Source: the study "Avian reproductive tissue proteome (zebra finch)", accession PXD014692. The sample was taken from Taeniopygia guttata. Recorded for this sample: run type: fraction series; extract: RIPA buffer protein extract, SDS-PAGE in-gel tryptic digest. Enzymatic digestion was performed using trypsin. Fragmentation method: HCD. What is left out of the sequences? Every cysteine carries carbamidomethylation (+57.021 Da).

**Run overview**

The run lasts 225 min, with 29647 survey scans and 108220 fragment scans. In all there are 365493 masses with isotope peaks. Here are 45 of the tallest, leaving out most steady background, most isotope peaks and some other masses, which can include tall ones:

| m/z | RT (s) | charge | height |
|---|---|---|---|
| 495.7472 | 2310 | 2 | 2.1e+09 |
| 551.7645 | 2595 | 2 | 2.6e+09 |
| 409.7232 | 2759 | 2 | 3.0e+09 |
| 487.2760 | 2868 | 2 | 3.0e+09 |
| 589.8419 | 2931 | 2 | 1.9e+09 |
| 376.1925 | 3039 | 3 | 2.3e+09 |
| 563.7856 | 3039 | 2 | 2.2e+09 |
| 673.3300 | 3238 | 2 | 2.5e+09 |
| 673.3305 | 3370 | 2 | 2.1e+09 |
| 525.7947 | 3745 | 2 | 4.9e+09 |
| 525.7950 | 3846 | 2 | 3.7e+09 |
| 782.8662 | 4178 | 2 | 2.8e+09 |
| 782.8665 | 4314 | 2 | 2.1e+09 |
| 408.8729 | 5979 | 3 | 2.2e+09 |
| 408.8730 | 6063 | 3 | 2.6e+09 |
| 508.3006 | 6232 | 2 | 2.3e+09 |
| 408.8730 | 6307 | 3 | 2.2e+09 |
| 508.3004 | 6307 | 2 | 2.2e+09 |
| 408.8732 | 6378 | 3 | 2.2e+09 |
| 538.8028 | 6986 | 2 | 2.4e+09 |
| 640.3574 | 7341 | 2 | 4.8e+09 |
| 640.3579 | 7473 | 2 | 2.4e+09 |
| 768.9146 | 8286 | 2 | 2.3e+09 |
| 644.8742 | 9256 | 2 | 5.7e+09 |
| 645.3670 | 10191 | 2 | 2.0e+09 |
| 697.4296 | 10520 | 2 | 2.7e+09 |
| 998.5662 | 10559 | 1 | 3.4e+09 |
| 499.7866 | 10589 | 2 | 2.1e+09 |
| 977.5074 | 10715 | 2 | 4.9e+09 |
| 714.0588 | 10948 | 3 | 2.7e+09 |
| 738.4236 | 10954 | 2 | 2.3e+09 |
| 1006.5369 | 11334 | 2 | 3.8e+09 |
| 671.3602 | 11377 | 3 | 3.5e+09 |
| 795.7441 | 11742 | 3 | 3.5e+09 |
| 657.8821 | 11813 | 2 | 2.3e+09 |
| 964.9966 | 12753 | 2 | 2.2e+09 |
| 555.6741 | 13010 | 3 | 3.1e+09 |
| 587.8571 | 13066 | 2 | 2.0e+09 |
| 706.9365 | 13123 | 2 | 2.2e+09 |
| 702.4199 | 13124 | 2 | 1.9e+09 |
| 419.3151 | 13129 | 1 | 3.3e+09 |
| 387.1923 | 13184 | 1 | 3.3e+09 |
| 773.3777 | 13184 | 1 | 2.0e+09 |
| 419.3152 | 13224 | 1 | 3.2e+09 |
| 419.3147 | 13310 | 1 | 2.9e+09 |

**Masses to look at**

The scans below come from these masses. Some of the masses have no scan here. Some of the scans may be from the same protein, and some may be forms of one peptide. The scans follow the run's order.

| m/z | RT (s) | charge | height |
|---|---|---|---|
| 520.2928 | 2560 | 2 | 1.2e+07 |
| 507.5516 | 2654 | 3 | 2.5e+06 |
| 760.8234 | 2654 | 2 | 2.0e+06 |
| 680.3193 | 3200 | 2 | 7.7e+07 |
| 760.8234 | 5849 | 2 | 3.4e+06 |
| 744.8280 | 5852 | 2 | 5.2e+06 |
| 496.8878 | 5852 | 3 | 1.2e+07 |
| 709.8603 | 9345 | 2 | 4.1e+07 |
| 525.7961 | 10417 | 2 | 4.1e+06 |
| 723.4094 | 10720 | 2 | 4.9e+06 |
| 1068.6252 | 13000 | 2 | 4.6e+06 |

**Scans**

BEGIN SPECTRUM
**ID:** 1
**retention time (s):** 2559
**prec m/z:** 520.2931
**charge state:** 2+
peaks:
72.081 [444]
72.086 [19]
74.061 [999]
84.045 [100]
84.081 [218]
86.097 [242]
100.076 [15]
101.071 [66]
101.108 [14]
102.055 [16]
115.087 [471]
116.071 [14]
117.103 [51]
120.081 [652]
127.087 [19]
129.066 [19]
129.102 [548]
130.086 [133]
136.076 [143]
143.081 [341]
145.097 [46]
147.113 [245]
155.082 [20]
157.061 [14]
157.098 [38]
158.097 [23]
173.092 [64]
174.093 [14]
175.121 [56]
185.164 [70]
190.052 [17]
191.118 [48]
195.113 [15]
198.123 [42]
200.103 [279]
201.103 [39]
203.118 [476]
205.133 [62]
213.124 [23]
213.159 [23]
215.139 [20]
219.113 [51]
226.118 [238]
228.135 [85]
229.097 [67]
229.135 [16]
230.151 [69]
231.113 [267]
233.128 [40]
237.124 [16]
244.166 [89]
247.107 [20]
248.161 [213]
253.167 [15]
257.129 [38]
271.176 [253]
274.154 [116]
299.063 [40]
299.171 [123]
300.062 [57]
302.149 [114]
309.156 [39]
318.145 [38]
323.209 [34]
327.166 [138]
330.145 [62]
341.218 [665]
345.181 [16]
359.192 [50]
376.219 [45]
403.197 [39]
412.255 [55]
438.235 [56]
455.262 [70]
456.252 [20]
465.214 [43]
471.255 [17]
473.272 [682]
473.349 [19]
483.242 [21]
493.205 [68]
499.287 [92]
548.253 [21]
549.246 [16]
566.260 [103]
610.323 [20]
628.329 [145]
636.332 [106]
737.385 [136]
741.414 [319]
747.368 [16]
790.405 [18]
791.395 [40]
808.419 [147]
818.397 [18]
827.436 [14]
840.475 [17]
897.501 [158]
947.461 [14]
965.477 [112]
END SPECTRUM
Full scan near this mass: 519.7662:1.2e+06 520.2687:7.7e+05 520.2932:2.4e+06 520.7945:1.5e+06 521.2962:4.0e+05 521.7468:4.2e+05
Peptide matches:
1. AAGVLESAPPK (almost certain, 99%)
From: Cytochrome c oxidase subunit 6C (COX6C, H0ZP77)
Ion assignments:
| m/z | ion |
|---|---|
| 72.081 | imm V |
| 84.045 | imm E-H2O |
| 84.081 | imm K-NH3 |
| 86.097 | imm L/I |
| 101.108 | imm K |
| 102.055 | imm E |
| 115.087 | a2 |
| 129.102 | y1-H2O |
| 130.086 | y1-NH3 |
| 143.081 | b2 |
| 147.113 | y1 |
| 200.103 | b3 |
| 228.135 | AGV internal |
| 244.166 | y2 |
| 271.176 | a4 |
| 299.171 | b4 |
| 323.209 | y3-H2O |
| 341.218 | y3 |
| 412.255 | b5 |
| 499.287 | y5 |
| 610.323 | b7-H2O |
| 628.329 | b7 |
| 741.414 | y7 |
| 840.475 | y8 |
| 897.501 | y9 |

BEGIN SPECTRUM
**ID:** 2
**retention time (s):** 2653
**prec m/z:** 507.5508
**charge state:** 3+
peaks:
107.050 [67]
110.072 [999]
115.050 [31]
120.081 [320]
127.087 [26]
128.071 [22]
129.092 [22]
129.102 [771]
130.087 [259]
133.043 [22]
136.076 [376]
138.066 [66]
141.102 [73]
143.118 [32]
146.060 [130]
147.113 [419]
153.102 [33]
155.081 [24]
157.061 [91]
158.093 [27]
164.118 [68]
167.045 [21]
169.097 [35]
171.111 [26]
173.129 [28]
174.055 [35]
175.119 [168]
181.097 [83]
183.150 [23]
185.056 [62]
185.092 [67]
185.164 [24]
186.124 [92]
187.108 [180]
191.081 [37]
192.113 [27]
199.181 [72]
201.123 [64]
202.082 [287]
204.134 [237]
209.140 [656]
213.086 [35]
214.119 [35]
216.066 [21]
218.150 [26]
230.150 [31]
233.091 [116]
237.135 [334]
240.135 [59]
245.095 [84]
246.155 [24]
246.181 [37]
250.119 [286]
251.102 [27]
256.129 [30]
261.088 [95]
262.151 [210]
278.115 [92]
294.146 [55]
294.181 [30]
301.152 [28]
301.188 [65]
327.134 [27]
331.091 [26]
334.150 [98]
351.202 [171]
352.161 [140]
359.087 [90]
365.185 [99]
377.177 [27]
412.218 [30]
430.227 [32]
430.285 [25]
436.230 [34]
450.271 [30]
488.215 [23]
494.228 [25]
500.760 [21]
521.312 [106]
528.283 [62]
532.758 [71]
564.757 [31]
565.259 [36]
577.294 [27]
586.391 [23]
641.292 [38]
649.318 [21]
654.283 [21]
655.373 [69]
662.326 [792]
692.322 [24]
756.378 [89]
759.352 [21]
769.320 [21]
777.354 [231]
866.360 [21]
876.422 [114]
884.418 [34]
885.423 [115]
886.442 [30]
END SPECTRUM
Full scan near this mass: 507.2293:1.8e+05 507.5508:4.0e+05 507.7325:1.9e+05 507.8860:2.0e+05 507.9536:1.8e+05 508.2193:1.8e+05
Peptide matches:
1. NYDPM[Oxidation]KDFEAM[Oxidation]K (almost certain, 99%)
From: Cytochrome c oxidase subunit 6C (COX6C, H0ZP77)
Ion assignments:
| m/z | ion |
|---|---|
| 120.081 | imm F |
| 129.102 | y1-H2O |
| 130.087 | y1-NH3 |
| 136.076 | imm Y |
| 147.113 | y1 |
| 230.150 | y2-CH4SO |
| 250.119 | a2 |
| 261.088 | b2-NH3 |
| 278.115 | b2 |
| 294.146 | y2 |
| 301.188 | y3-CH4SO |
| 365.185 | y3 |
| 430.227 | y4-CH4SO |
| 494.228 | y4 |
| 532.758 | y9-CH4SO(2+) |
| 564.757 | y9(2+) |
| 565.259 | y9(2+) 13C |
| 577.294 | y5-CH4SO |
| 641.292 | y5 |
| 692.322 | y6-CH4SO |
| 884.418 | y7 |

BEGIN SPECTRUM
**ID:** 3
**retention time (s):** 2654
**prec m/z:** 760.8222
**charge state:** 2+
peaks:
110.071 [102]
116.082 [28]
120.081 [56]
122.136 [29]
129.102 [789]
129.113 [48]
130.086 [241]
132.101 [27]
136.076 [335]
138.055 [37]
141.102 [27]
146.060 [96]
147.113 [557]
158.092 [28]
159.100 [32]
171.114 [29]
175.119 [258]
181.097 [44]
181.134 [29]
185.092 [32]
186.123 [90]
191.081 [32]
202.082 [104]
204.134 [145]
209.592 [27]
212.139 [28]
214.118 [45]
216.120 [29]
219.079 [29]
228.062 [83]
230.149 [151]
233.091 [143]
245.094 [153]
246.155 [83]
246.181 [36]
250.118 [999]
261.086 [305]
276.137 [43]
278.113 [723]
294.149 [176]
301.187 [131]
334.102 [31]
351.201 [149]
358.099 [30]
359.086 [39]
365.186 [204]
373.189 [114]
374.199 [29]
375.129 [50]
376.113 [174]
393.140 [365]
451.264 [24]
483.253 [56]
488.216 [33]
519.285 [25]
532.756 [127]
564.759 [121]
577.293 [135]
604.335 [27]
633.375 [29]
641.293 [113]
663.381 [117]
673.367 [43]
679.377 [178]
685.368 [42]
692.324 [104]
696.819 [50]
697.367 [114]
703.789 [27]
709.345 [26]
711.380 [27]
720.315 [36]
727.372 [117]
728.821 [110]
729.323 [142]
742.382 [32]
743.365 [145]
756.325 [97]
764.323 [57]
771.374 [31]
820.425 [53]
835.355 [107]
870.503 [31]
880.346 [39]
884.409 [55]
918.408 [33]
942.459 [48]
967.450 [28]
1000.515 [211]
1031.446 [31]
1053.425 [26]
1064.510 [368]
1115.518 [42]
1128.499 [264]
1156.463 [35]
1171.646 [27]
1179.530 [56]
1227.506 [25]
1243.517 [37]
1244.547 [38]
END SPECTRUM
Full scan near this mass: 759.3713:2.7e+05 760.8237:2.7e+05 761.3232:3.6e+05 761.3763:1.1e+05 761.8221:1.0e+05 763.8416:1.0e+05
The same neutral mass as scan 2, in a different charge state and at about the same time. Shared peaks include scan 2's b2, y1, y2, y3, y5, y7 and y9(2+).
Peptide matches:
1. NYDPM[Oxidation]KDFEAM[Oxidation]K (almost certain, 99%)
From: Cytochrome c oxidase subunit 6C (COX6C, H0ZP77)
Ion assignments:
| m/z | ion |
|---|---|
| 120.081 | imm F |
| 129.102 | y1-H2O |
| 130.086 | y1-NH3 |
| 136.076 | imm Y |
| 147.113 | y1 |
| 219.079 | AM[Oxidation] internal |
| 230.149 | y2-CH4SO |
| 245.094 | PM[Oxidation] internal |
| 250.118 | a2 |
| 261.086 | b2-NH3 |
| 276.137 | y2-H2O |
| 278.113 | b2 |
| 294.149 | y2 |
| 301.187 | y3-CH4SO |
| 365.186 | y3 |
| 373.189 | PM[Oxidation]K internal |
| 375.129 | b3-H2O |
| 376.113 | b3-NH3 |
| 393.140 | b3 |
| 488.216 | DPM[Oxidation]K internal |
| 532.756 | y9-CH4SO(2+) |
| 564.759 | y9(2+) |
| 641.293 | y5 |
| 692.324 | y6-CH4SO |
| 703.789 | y11(2+) |
| 728.821 | parent-CH4SO(2+) |
| 729.323 | parent-CH4SO(2+) 13C |
| 756.325 | y6 |
| 764.323 | PM[Oxidation]KDFE internal |
| 820.425 | y7-CH4SO |
| 880.346 | b7 |
| 884.409 | y7 |
| 967.450 | y8-CH4SO |
| 1031.446 | y8 |
| 1064.510 | y9-CH4SO |
| 1128.499 | y9 |
| 1156.463 | b9 |
| 1179.530 | y10-CH4SO |
| 1227.506 | b10 |
| 1243.517 | y10 |

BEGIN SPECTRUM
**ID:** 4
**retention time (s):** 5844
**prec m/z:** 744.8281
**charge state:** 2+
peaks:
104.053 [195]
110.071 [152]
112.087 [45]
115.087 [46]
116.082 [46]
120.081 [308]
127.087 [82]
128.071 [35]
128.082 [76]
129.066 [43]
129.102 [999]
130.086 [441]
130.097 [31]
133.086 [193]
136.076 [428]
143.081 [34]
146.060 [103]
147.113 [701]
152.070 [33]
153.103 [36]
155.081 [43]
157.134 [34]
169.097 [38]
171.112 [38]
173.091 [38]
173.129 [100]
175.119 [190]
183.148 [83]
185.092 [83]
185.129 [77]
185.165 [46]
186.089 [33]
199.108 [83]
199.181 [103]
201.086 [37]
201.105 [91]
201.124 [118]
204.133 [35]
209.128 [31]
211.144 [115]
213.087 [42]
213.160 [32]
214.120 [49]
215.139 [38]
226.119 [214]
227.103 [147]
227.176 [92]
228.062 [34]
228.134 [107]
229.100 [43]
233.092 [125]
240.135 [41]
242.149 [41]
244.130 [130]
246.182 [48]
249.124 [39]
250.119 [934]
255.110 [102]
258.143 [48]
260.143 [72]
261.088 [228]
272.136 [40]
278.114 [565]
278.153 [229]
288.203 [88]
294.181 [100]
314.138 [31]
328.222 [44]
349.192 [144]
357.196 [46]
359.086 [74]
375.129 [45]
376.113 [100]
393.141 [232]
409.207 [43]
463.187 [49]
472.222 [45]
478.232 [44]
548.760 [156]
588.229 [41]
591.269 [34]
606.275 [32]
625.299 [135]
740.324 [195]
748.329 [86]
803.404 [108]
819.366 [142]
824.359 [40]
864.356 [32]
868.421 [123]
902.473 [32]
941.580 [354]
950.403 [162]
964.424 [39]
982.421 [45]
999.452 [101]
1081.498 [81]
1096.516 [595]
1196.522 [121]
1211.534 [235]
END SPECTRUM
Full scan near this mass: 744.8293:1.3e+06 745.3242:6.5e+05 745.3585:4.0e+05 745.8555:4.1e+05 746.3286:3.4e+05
Compared with scan 3, this peptide measures about 31.99 Da lighter. Shared peaks include scan 3's b2, b3 and y1. Shifted by that mass, divided by the ion's charge: scan 3's y8 to 999.452, y9 to 1096.516, y9(2+) to 548.760, y10 to 1211.534.
Peptide matches:
1. NYDPMKDFEAMK (almost certain, 99%)
From: Cytochrome c oxidase subunit 6C (COX6C, H0ZP77)
Ion assignments:
| m/z | ion |
|---|---|
| 104.053 | imm M |
| 120.081 | imm F |
| 129.102 | y1-H2O |
| 130.086 | y1-NH3 |
| 136.076 | imm Y |
| 147.113 | y1 |
| 173.091 | EA-CO internal |
| 185.092 | DP-CO internal |
| 201.086 | EA internal |
| 201.105 | PM-CO internal |
| 213.087 | DP internal |
| 229.100 | PM internal |
| 244.130 | KD internal |
| 250.119 | a2 |
| 260.143 | y2-H2O |
| 261.088 | b2-NH3 |
| 278.114 | b2 |
| 278.153 | y2 |
| 349.192 | y3 |
| 357.196 | PMK internal |
| 375.129 | b3-H2O |
| 376.113 | b3-NH3 |
| 393.141 | b3 |
| 472.222 | DPMK internal |
| 478.232 | y4 |
| 548.760 | y9(2+) |
| 606.275 | y10(2+) |
| 625.299 | y5 |
| 740.324 | y6 |
| 748.329 | PMKDFE internal |
| 864.356 | b7 |
| 868.421 | y7 |
| 999.452 | y8 |
| 1096.516 | y9 |
| 1211.534 | y10 |

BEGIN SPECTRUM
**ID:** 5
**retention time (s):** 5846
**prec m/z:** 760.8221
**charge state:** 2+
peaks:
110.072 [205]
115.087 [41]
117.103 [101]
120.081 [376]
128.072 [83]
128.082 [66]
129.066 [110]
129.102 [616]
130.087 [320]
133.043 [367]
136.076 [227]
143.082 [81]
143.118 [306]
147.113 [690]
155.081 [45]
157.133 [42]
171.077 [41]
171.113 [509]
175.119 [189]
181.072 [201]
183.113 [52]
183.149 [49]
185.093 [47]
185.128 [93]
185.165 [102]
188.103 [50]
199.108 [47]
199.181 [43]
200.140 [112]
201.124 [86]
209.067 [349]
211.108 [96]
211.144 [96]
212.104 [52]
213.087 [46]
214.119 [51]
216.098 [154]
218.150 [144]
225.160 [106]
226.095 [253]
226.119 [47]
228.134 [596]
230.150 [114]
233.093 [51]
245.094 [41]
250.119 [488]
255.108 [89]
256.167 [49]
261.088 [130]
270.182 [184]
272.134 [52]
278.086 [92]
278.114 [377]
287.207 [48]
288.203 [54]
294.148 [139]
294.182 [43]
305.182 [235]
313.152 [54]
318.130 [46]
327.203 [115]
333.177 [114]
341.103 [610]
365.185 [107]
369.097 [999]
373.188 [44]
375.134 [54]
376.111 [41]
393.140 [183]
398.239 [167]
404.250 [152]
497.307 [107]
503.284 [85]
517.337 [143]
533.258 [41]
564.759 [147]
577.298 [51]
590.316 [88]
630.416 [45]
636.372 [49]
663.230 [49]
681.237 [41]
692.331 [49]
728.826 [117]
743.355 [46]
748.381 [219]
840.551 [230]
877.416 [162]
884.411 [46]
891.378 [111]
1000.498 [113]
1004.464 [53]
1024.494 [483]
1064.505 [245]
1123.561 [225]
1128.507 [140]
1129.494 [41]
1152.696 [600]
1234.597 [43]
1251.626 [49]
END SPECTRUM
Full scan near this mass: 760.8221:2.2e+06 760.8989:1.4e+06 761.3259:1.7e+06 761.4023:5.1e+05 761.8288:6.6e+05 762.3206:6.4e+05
The same precursor as scan 3, but 53 min later. The peaks in common include that scan's b2, b3, y1, y2, y3, y7, y9 and y9(2+).
Peptide matches:
1. NYDPM[Oxidation]KDFEAM[Oxidation]K (almost certain, 99%)
From: Cytochrome c oxidase subunit 6C (COX6C, H0ZP77)
Ion assignments:
| m/z | ion |
|---|---|
| 120.081 | imm F |
| 129.102 | y1-H2O |
| 130.087 | y1-NH3 |
| 136.076 | imm Y |
| 147.113 | y1 |
| 230.150 | y2-CH4SO |
| 250.119 | a2 |
| 261.088 | b2-NH3 |
| 278.114 | b2 |
| 294.148 | y2 |
| 365.185 | y3 |
| 373.188 | PM[Oxidation]K internal |
| 375.134 | b3-H2O |
| 376.111 | b3-NH3 |
| 393.140 | b3 |
| 564.759 | y9(2+) |
| 577.298 | y5-CH4SO |
| 728.826 | parent-CH4SO(2+) |
| 884.411 | y7 |
| 1064.505 | y9-CH4SO |
| 1128.507 | y9 |
Apparently also in the isolation window: AVVQVFEGTSGIDAK (2+, m/z 760.90): b2 171.113, y2 218.150, b3 270.182, y3 333.177, b4 398.239, b5 497.307, y5 503.284, y6 590.316, y8 748.381, y10 1024.494, y11 1123.561, y12 1251.626

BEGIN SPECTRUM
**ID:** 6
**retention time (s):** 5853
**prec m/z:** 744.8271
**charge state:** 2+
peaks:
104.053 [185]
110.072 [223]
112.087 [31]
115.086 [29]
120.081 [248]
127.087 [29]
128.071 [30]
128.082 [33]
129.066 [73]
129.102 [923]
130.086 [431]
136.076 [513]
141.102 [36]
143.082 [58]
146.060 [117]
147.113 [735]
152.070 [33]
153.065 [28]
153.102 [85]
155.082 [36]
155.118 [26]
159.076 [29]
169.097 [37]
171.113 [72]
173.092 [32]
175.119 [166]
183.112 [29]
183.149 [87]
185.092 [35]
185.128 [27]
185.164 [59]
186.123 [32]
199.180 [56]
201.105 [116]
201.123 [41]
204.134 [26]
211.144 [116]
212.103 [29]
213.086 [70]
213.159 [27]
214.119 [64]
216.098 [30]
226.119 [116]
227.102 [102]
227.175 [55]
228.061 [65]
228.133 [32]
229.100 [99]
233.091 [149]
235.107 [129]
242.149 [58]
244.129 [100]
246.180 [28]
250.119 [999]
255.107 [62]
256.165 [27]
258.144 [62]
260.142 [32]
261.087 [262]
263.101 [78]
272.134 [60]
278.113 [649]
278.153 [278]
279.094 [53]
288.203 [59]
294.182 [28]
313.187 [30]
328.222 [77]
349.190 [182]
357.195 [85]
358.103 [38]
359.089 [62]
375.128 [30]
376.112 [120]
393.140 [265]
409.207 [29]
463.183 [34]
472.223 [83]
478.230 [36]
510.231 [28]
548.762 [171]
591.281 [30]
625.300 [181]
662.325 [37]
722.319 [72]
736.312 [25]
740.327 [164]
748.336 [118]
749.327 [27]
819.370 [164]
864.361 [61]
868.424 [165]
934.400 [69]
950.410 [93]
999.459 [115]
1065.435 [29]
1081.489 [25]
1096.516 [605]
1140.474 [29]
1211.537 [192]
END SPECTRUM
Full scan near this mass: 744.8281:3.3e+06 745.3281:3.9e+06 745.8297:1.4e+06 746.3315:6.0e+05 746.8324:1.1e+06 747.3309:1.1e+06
The same precursor as scan 4 and at about the same time. Recurring here: that scan's y4, y5, y6, y7, y8, y9, y9(2+) and y10.
Peptide matches:
1. NYDPMKDFEAMK (almost certain, 99%)
From: Cytochrome c oxidase subunit 6C (COX6C, H0ZP77)
Ion assignments:
| m/z | ion |
|---|---|
| 104.053 | imm M |
| 120.081 | imm F |
| 129.102 | y1-H2O |
| 130.086 | y1-NH3 |
| 136.076 | imm Y |
| 147.113 | y1 |
| 185.092 | DP-CO internal |
| 201.105 | PM-CO internal |
| 213.086 | DP internal |
| 229.100 | PM internal |
| 235.107 | DF-CO internal |
| 244.129 | KD internal |
| 250.119 | a2 |
| 260.142 | y2-H2O |
| 261.087 | b2-NH3 |
| 263.101 | DF internal |
| 278.113 | b2 |
| 278.153 | y2 |
| 349.190 | y3 |
| 357.195 | PMK internal |
| 375.128 | b3-H2O |
| 376.112 | b3-NH3 |
| 393.140 | b3 |
| 463.183 | DFEA internal |
| 472.223 | DPMK internal |
| 478.230 | y4 |
| 548.762 | y9(2+) |
| 625.300 | y5 |
| 722.319 | y6-H2O |
| 736.312 | parent-NH3(2+) |
| 740.327 | y6 |
| 748.336 | PMKDFE internal |
| 749.327 | b6 |
| 864.361 | b7 |
| 868.424 | y7 |
| 999.459 | y8 |
| 1096.516 | y9 |
| 1140.474 | b9 |
| 1211.537 | y10 |

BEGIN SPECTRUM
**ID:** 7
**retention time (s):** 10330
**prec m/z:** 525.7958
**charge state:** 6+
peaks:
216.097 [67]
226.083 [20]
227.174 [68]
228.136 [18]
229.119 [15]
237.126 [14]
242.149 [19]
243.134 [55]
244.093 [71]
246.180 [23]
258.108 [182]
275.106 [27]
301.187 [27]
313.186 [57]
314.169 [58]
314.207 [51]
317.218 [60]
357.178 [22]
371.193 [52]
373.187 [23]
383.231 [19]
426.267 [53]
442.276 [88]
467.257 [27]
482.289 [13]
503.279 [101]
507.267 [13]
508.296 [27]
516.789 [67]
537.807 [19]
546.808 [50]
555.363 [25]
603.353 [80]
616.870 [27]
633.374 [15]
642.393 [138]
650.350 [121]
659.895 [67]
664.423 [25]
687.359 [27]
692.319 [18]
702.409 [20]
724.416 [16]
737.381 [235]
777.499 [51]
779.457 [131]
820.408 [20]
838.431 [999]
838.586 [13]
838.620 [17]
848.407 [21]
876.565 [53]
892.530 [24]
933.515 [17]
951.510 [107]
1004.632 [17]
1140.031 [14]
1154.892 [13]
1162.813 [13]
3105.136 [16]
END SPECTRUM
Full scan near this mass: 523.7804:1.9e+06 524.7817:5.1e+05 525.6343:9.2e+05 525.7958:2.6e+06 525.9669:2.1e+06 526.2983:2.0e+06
Peptide matches: none found
Part of the spectrum fits: VLTSFGEAVK (2+, m/z 525.80): y2 246.180, b3 314.207, y3 317.218, y5 503.279, y6 650.350, y7 737.381, y8 838.431, y9 951.510

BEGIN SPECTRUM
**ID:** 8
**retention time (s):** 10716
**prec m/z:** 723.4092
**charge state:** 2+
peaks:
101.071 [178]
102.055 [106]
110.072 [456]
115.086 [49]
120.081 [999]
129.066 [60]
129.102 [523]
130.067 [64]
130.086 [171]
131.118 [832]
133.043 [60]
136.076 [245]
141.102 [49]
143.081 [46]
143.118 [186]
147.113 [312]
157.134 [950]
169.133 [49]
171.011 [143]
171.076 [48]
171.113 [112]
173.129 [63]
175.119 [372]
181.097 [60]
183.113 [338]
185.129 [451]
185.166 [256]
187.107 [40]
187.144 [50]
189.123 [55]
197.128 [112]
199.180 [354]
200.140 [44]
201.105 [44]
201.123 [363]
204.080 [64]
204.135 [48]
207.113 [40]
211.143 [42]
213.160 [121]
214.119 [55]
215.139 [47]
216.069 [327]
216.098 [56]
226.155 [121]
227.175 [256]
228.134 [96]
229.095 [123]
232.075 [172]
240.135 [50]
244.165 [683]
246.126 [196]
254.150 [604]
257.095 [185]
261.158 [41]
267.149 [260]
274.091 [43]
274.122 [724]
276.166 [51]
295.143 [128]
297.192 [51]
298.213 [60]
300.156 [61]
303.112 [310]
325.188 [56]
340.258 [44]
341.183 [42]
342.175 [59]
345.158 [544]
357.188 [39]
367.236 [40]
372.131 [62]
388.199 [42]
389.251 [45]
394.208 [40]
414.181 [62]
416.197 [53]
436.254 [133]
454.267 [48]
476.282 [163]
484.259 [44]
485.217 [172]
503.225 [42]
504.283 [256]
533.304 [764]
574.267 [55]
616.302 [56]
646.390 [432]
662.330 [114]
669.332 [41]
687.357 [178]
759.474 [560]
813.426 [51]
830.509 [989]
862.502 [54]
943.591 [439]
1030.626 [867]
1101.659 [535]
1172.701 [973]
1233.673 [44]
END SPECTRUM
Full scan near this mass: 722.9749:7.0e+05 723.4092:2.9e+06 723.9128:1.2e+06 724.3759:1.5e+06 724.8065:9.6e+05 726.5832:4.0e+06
Peptide matches:
1. LCAASLALLGSLTR (almost certain, 99%)
From: Mitochondrial fission process protein 1 (A0A674HFF4)
Ion assignments:
| m/z | ion |
|---|---|
| 133.043 | imm C(cam) |
| 175.119 | y1 |
| 246.126 | a2 |
| 274.122 | b2 |
| 276.166 | y2 |
| 298.213 | LAL internal |
| 303.112 | CAA internal |
| 345.158 | b3 |
| 388.199 | a4 |
| 389.251 | y3 |
| 416.197 | b4 |
| 476.282 | y4 |
| 485.217 | b5-H2O |
| 503.225 | b5 |
| 533.304 | y5 |
| 646.390 | y6 |
| 759.474 | y7 |
| 830.509 | y8 |
| 943.591 | y9 |
| 1030.626 | y10 |
| 1101.659 | y11 |
| 1172.701 | y12 |

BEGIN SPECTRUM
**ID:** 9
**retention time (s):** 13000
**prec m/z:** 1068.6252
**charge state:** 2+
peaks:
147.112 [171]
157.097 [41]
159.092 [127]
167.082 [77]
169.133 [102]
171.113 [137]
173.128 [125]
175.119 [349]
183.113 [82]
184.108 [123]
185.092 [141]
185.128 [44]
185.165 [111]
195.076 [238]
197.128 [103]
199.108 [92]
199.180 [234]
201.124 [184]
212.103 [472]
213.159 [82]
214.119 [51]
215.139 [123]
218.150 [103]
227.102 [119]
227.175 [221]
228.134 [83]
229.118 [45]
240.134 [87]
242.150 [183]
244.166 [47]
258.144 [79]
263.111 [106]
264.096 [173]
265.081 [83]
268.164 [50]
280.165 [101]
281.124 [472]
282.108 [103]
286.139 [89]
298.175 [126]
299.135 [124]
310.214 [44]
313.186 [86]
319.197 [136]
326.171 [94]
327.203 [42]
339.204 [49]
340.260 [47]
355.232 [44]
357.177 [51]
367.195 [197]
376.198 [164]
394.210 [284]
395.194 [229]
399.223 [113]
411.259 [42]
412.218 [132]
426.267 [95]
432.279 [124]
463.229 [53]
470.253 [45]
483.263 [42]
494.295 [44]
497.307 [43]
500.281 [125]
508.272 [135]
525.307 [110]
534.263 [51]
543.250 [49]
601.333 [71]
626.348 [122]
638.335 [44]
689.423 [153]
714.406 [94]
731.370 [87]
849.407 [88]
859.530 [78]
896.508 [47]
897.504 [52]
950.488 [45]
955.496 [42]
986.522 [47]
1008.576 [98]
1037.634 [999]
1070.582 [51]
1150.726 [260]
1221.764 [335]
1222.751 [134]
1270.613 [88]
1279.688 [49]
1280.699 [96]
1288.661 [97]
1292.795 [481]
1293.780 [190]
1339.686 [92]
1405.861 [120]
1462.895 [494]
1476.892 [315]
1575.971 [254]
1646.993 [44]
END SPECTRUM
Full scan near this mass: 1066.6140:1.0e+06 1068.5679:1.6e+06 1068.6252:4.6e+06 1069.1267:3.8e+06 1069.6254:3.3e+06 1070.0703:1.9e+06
Peptide matches:
1. WTTTALGLAAIPLIITPIDR (almost certain, 99%)
From: Mitochondrial fission process protein 1 (A0A674HFF4)
Ion assignments:
| m/z | ion |
|---|---|
| 159.092 | imm W |
| 175.119 | y1 |
| 242.150 | ALG internal |
| 313.186 | GLAA internal |
| 326.171 | PID internal |
| 340.260 | LII internal |
| 355.232 | ALGL internal |
| 483.263 | y4-NH3 |
| 500.281 | y4 |
| 543.250 | b5-H2O |
| 601.333 | y5 |
| 714.406 | y6 |
| 731.370 | b7 |
| 986.522 | b10 |
| 1037.634 | y9 |
| 1150.726 | y10 |
| 1221.764 | y11 |
| 1292.795 | y12 |
| 1405.861 | y13 |
| 1462.895 | y14 |
| 1575.971 | y15 |
| 1646.993 | y16 |

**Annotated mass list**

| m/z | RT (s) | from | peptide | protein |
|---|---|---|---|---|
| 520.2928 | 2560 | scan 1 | AAGVLESAPPK | COX6C |
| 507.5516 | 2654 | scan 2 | NYDPM[Oxidation]KDFEAM[Oxidation]K | COX6C |
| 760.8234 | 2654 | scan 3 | NYDPM[Oxidation]KDFEAM[Oxidation]K | COX6C |
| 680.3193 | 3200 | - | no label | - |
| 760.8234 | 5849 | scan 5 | NYDPM[Oxidation]KDFEAM[Oxidation]K | COX6C |
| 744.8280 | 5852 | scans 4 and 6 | NYDPMKDFEAMK | COX6C |
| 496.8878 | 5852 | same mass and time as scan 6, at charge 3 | NYDPMKDFEAMK | COX6C |
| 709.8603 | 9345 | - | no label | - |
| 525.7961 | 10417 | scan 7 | no label | - |
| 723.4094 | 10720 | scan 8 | LCAASLALLGSLTR | Mitochondrial fission process protein 1 (A0A674HFF4) |
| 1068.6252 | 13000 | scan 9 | WTTTALGLAAIPLIITPIDR | Mitochondrial fission process protein 1 (A0A674HFF4) |

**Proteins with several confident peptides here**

- Scans 1, 2, 3, 4, 5 and 6: 2 peptides of Cytochrome c oxidase subunit 6C (COX6C, H0ZP77). These scans cover residues 85-107 of its 107 residues.
- Scans 8 and 9: 2 peptides of Mitochondrial fission process protein 1 (A0A674HFF4). These scans cover residues 110-123 and 131-150 of its 174 residues.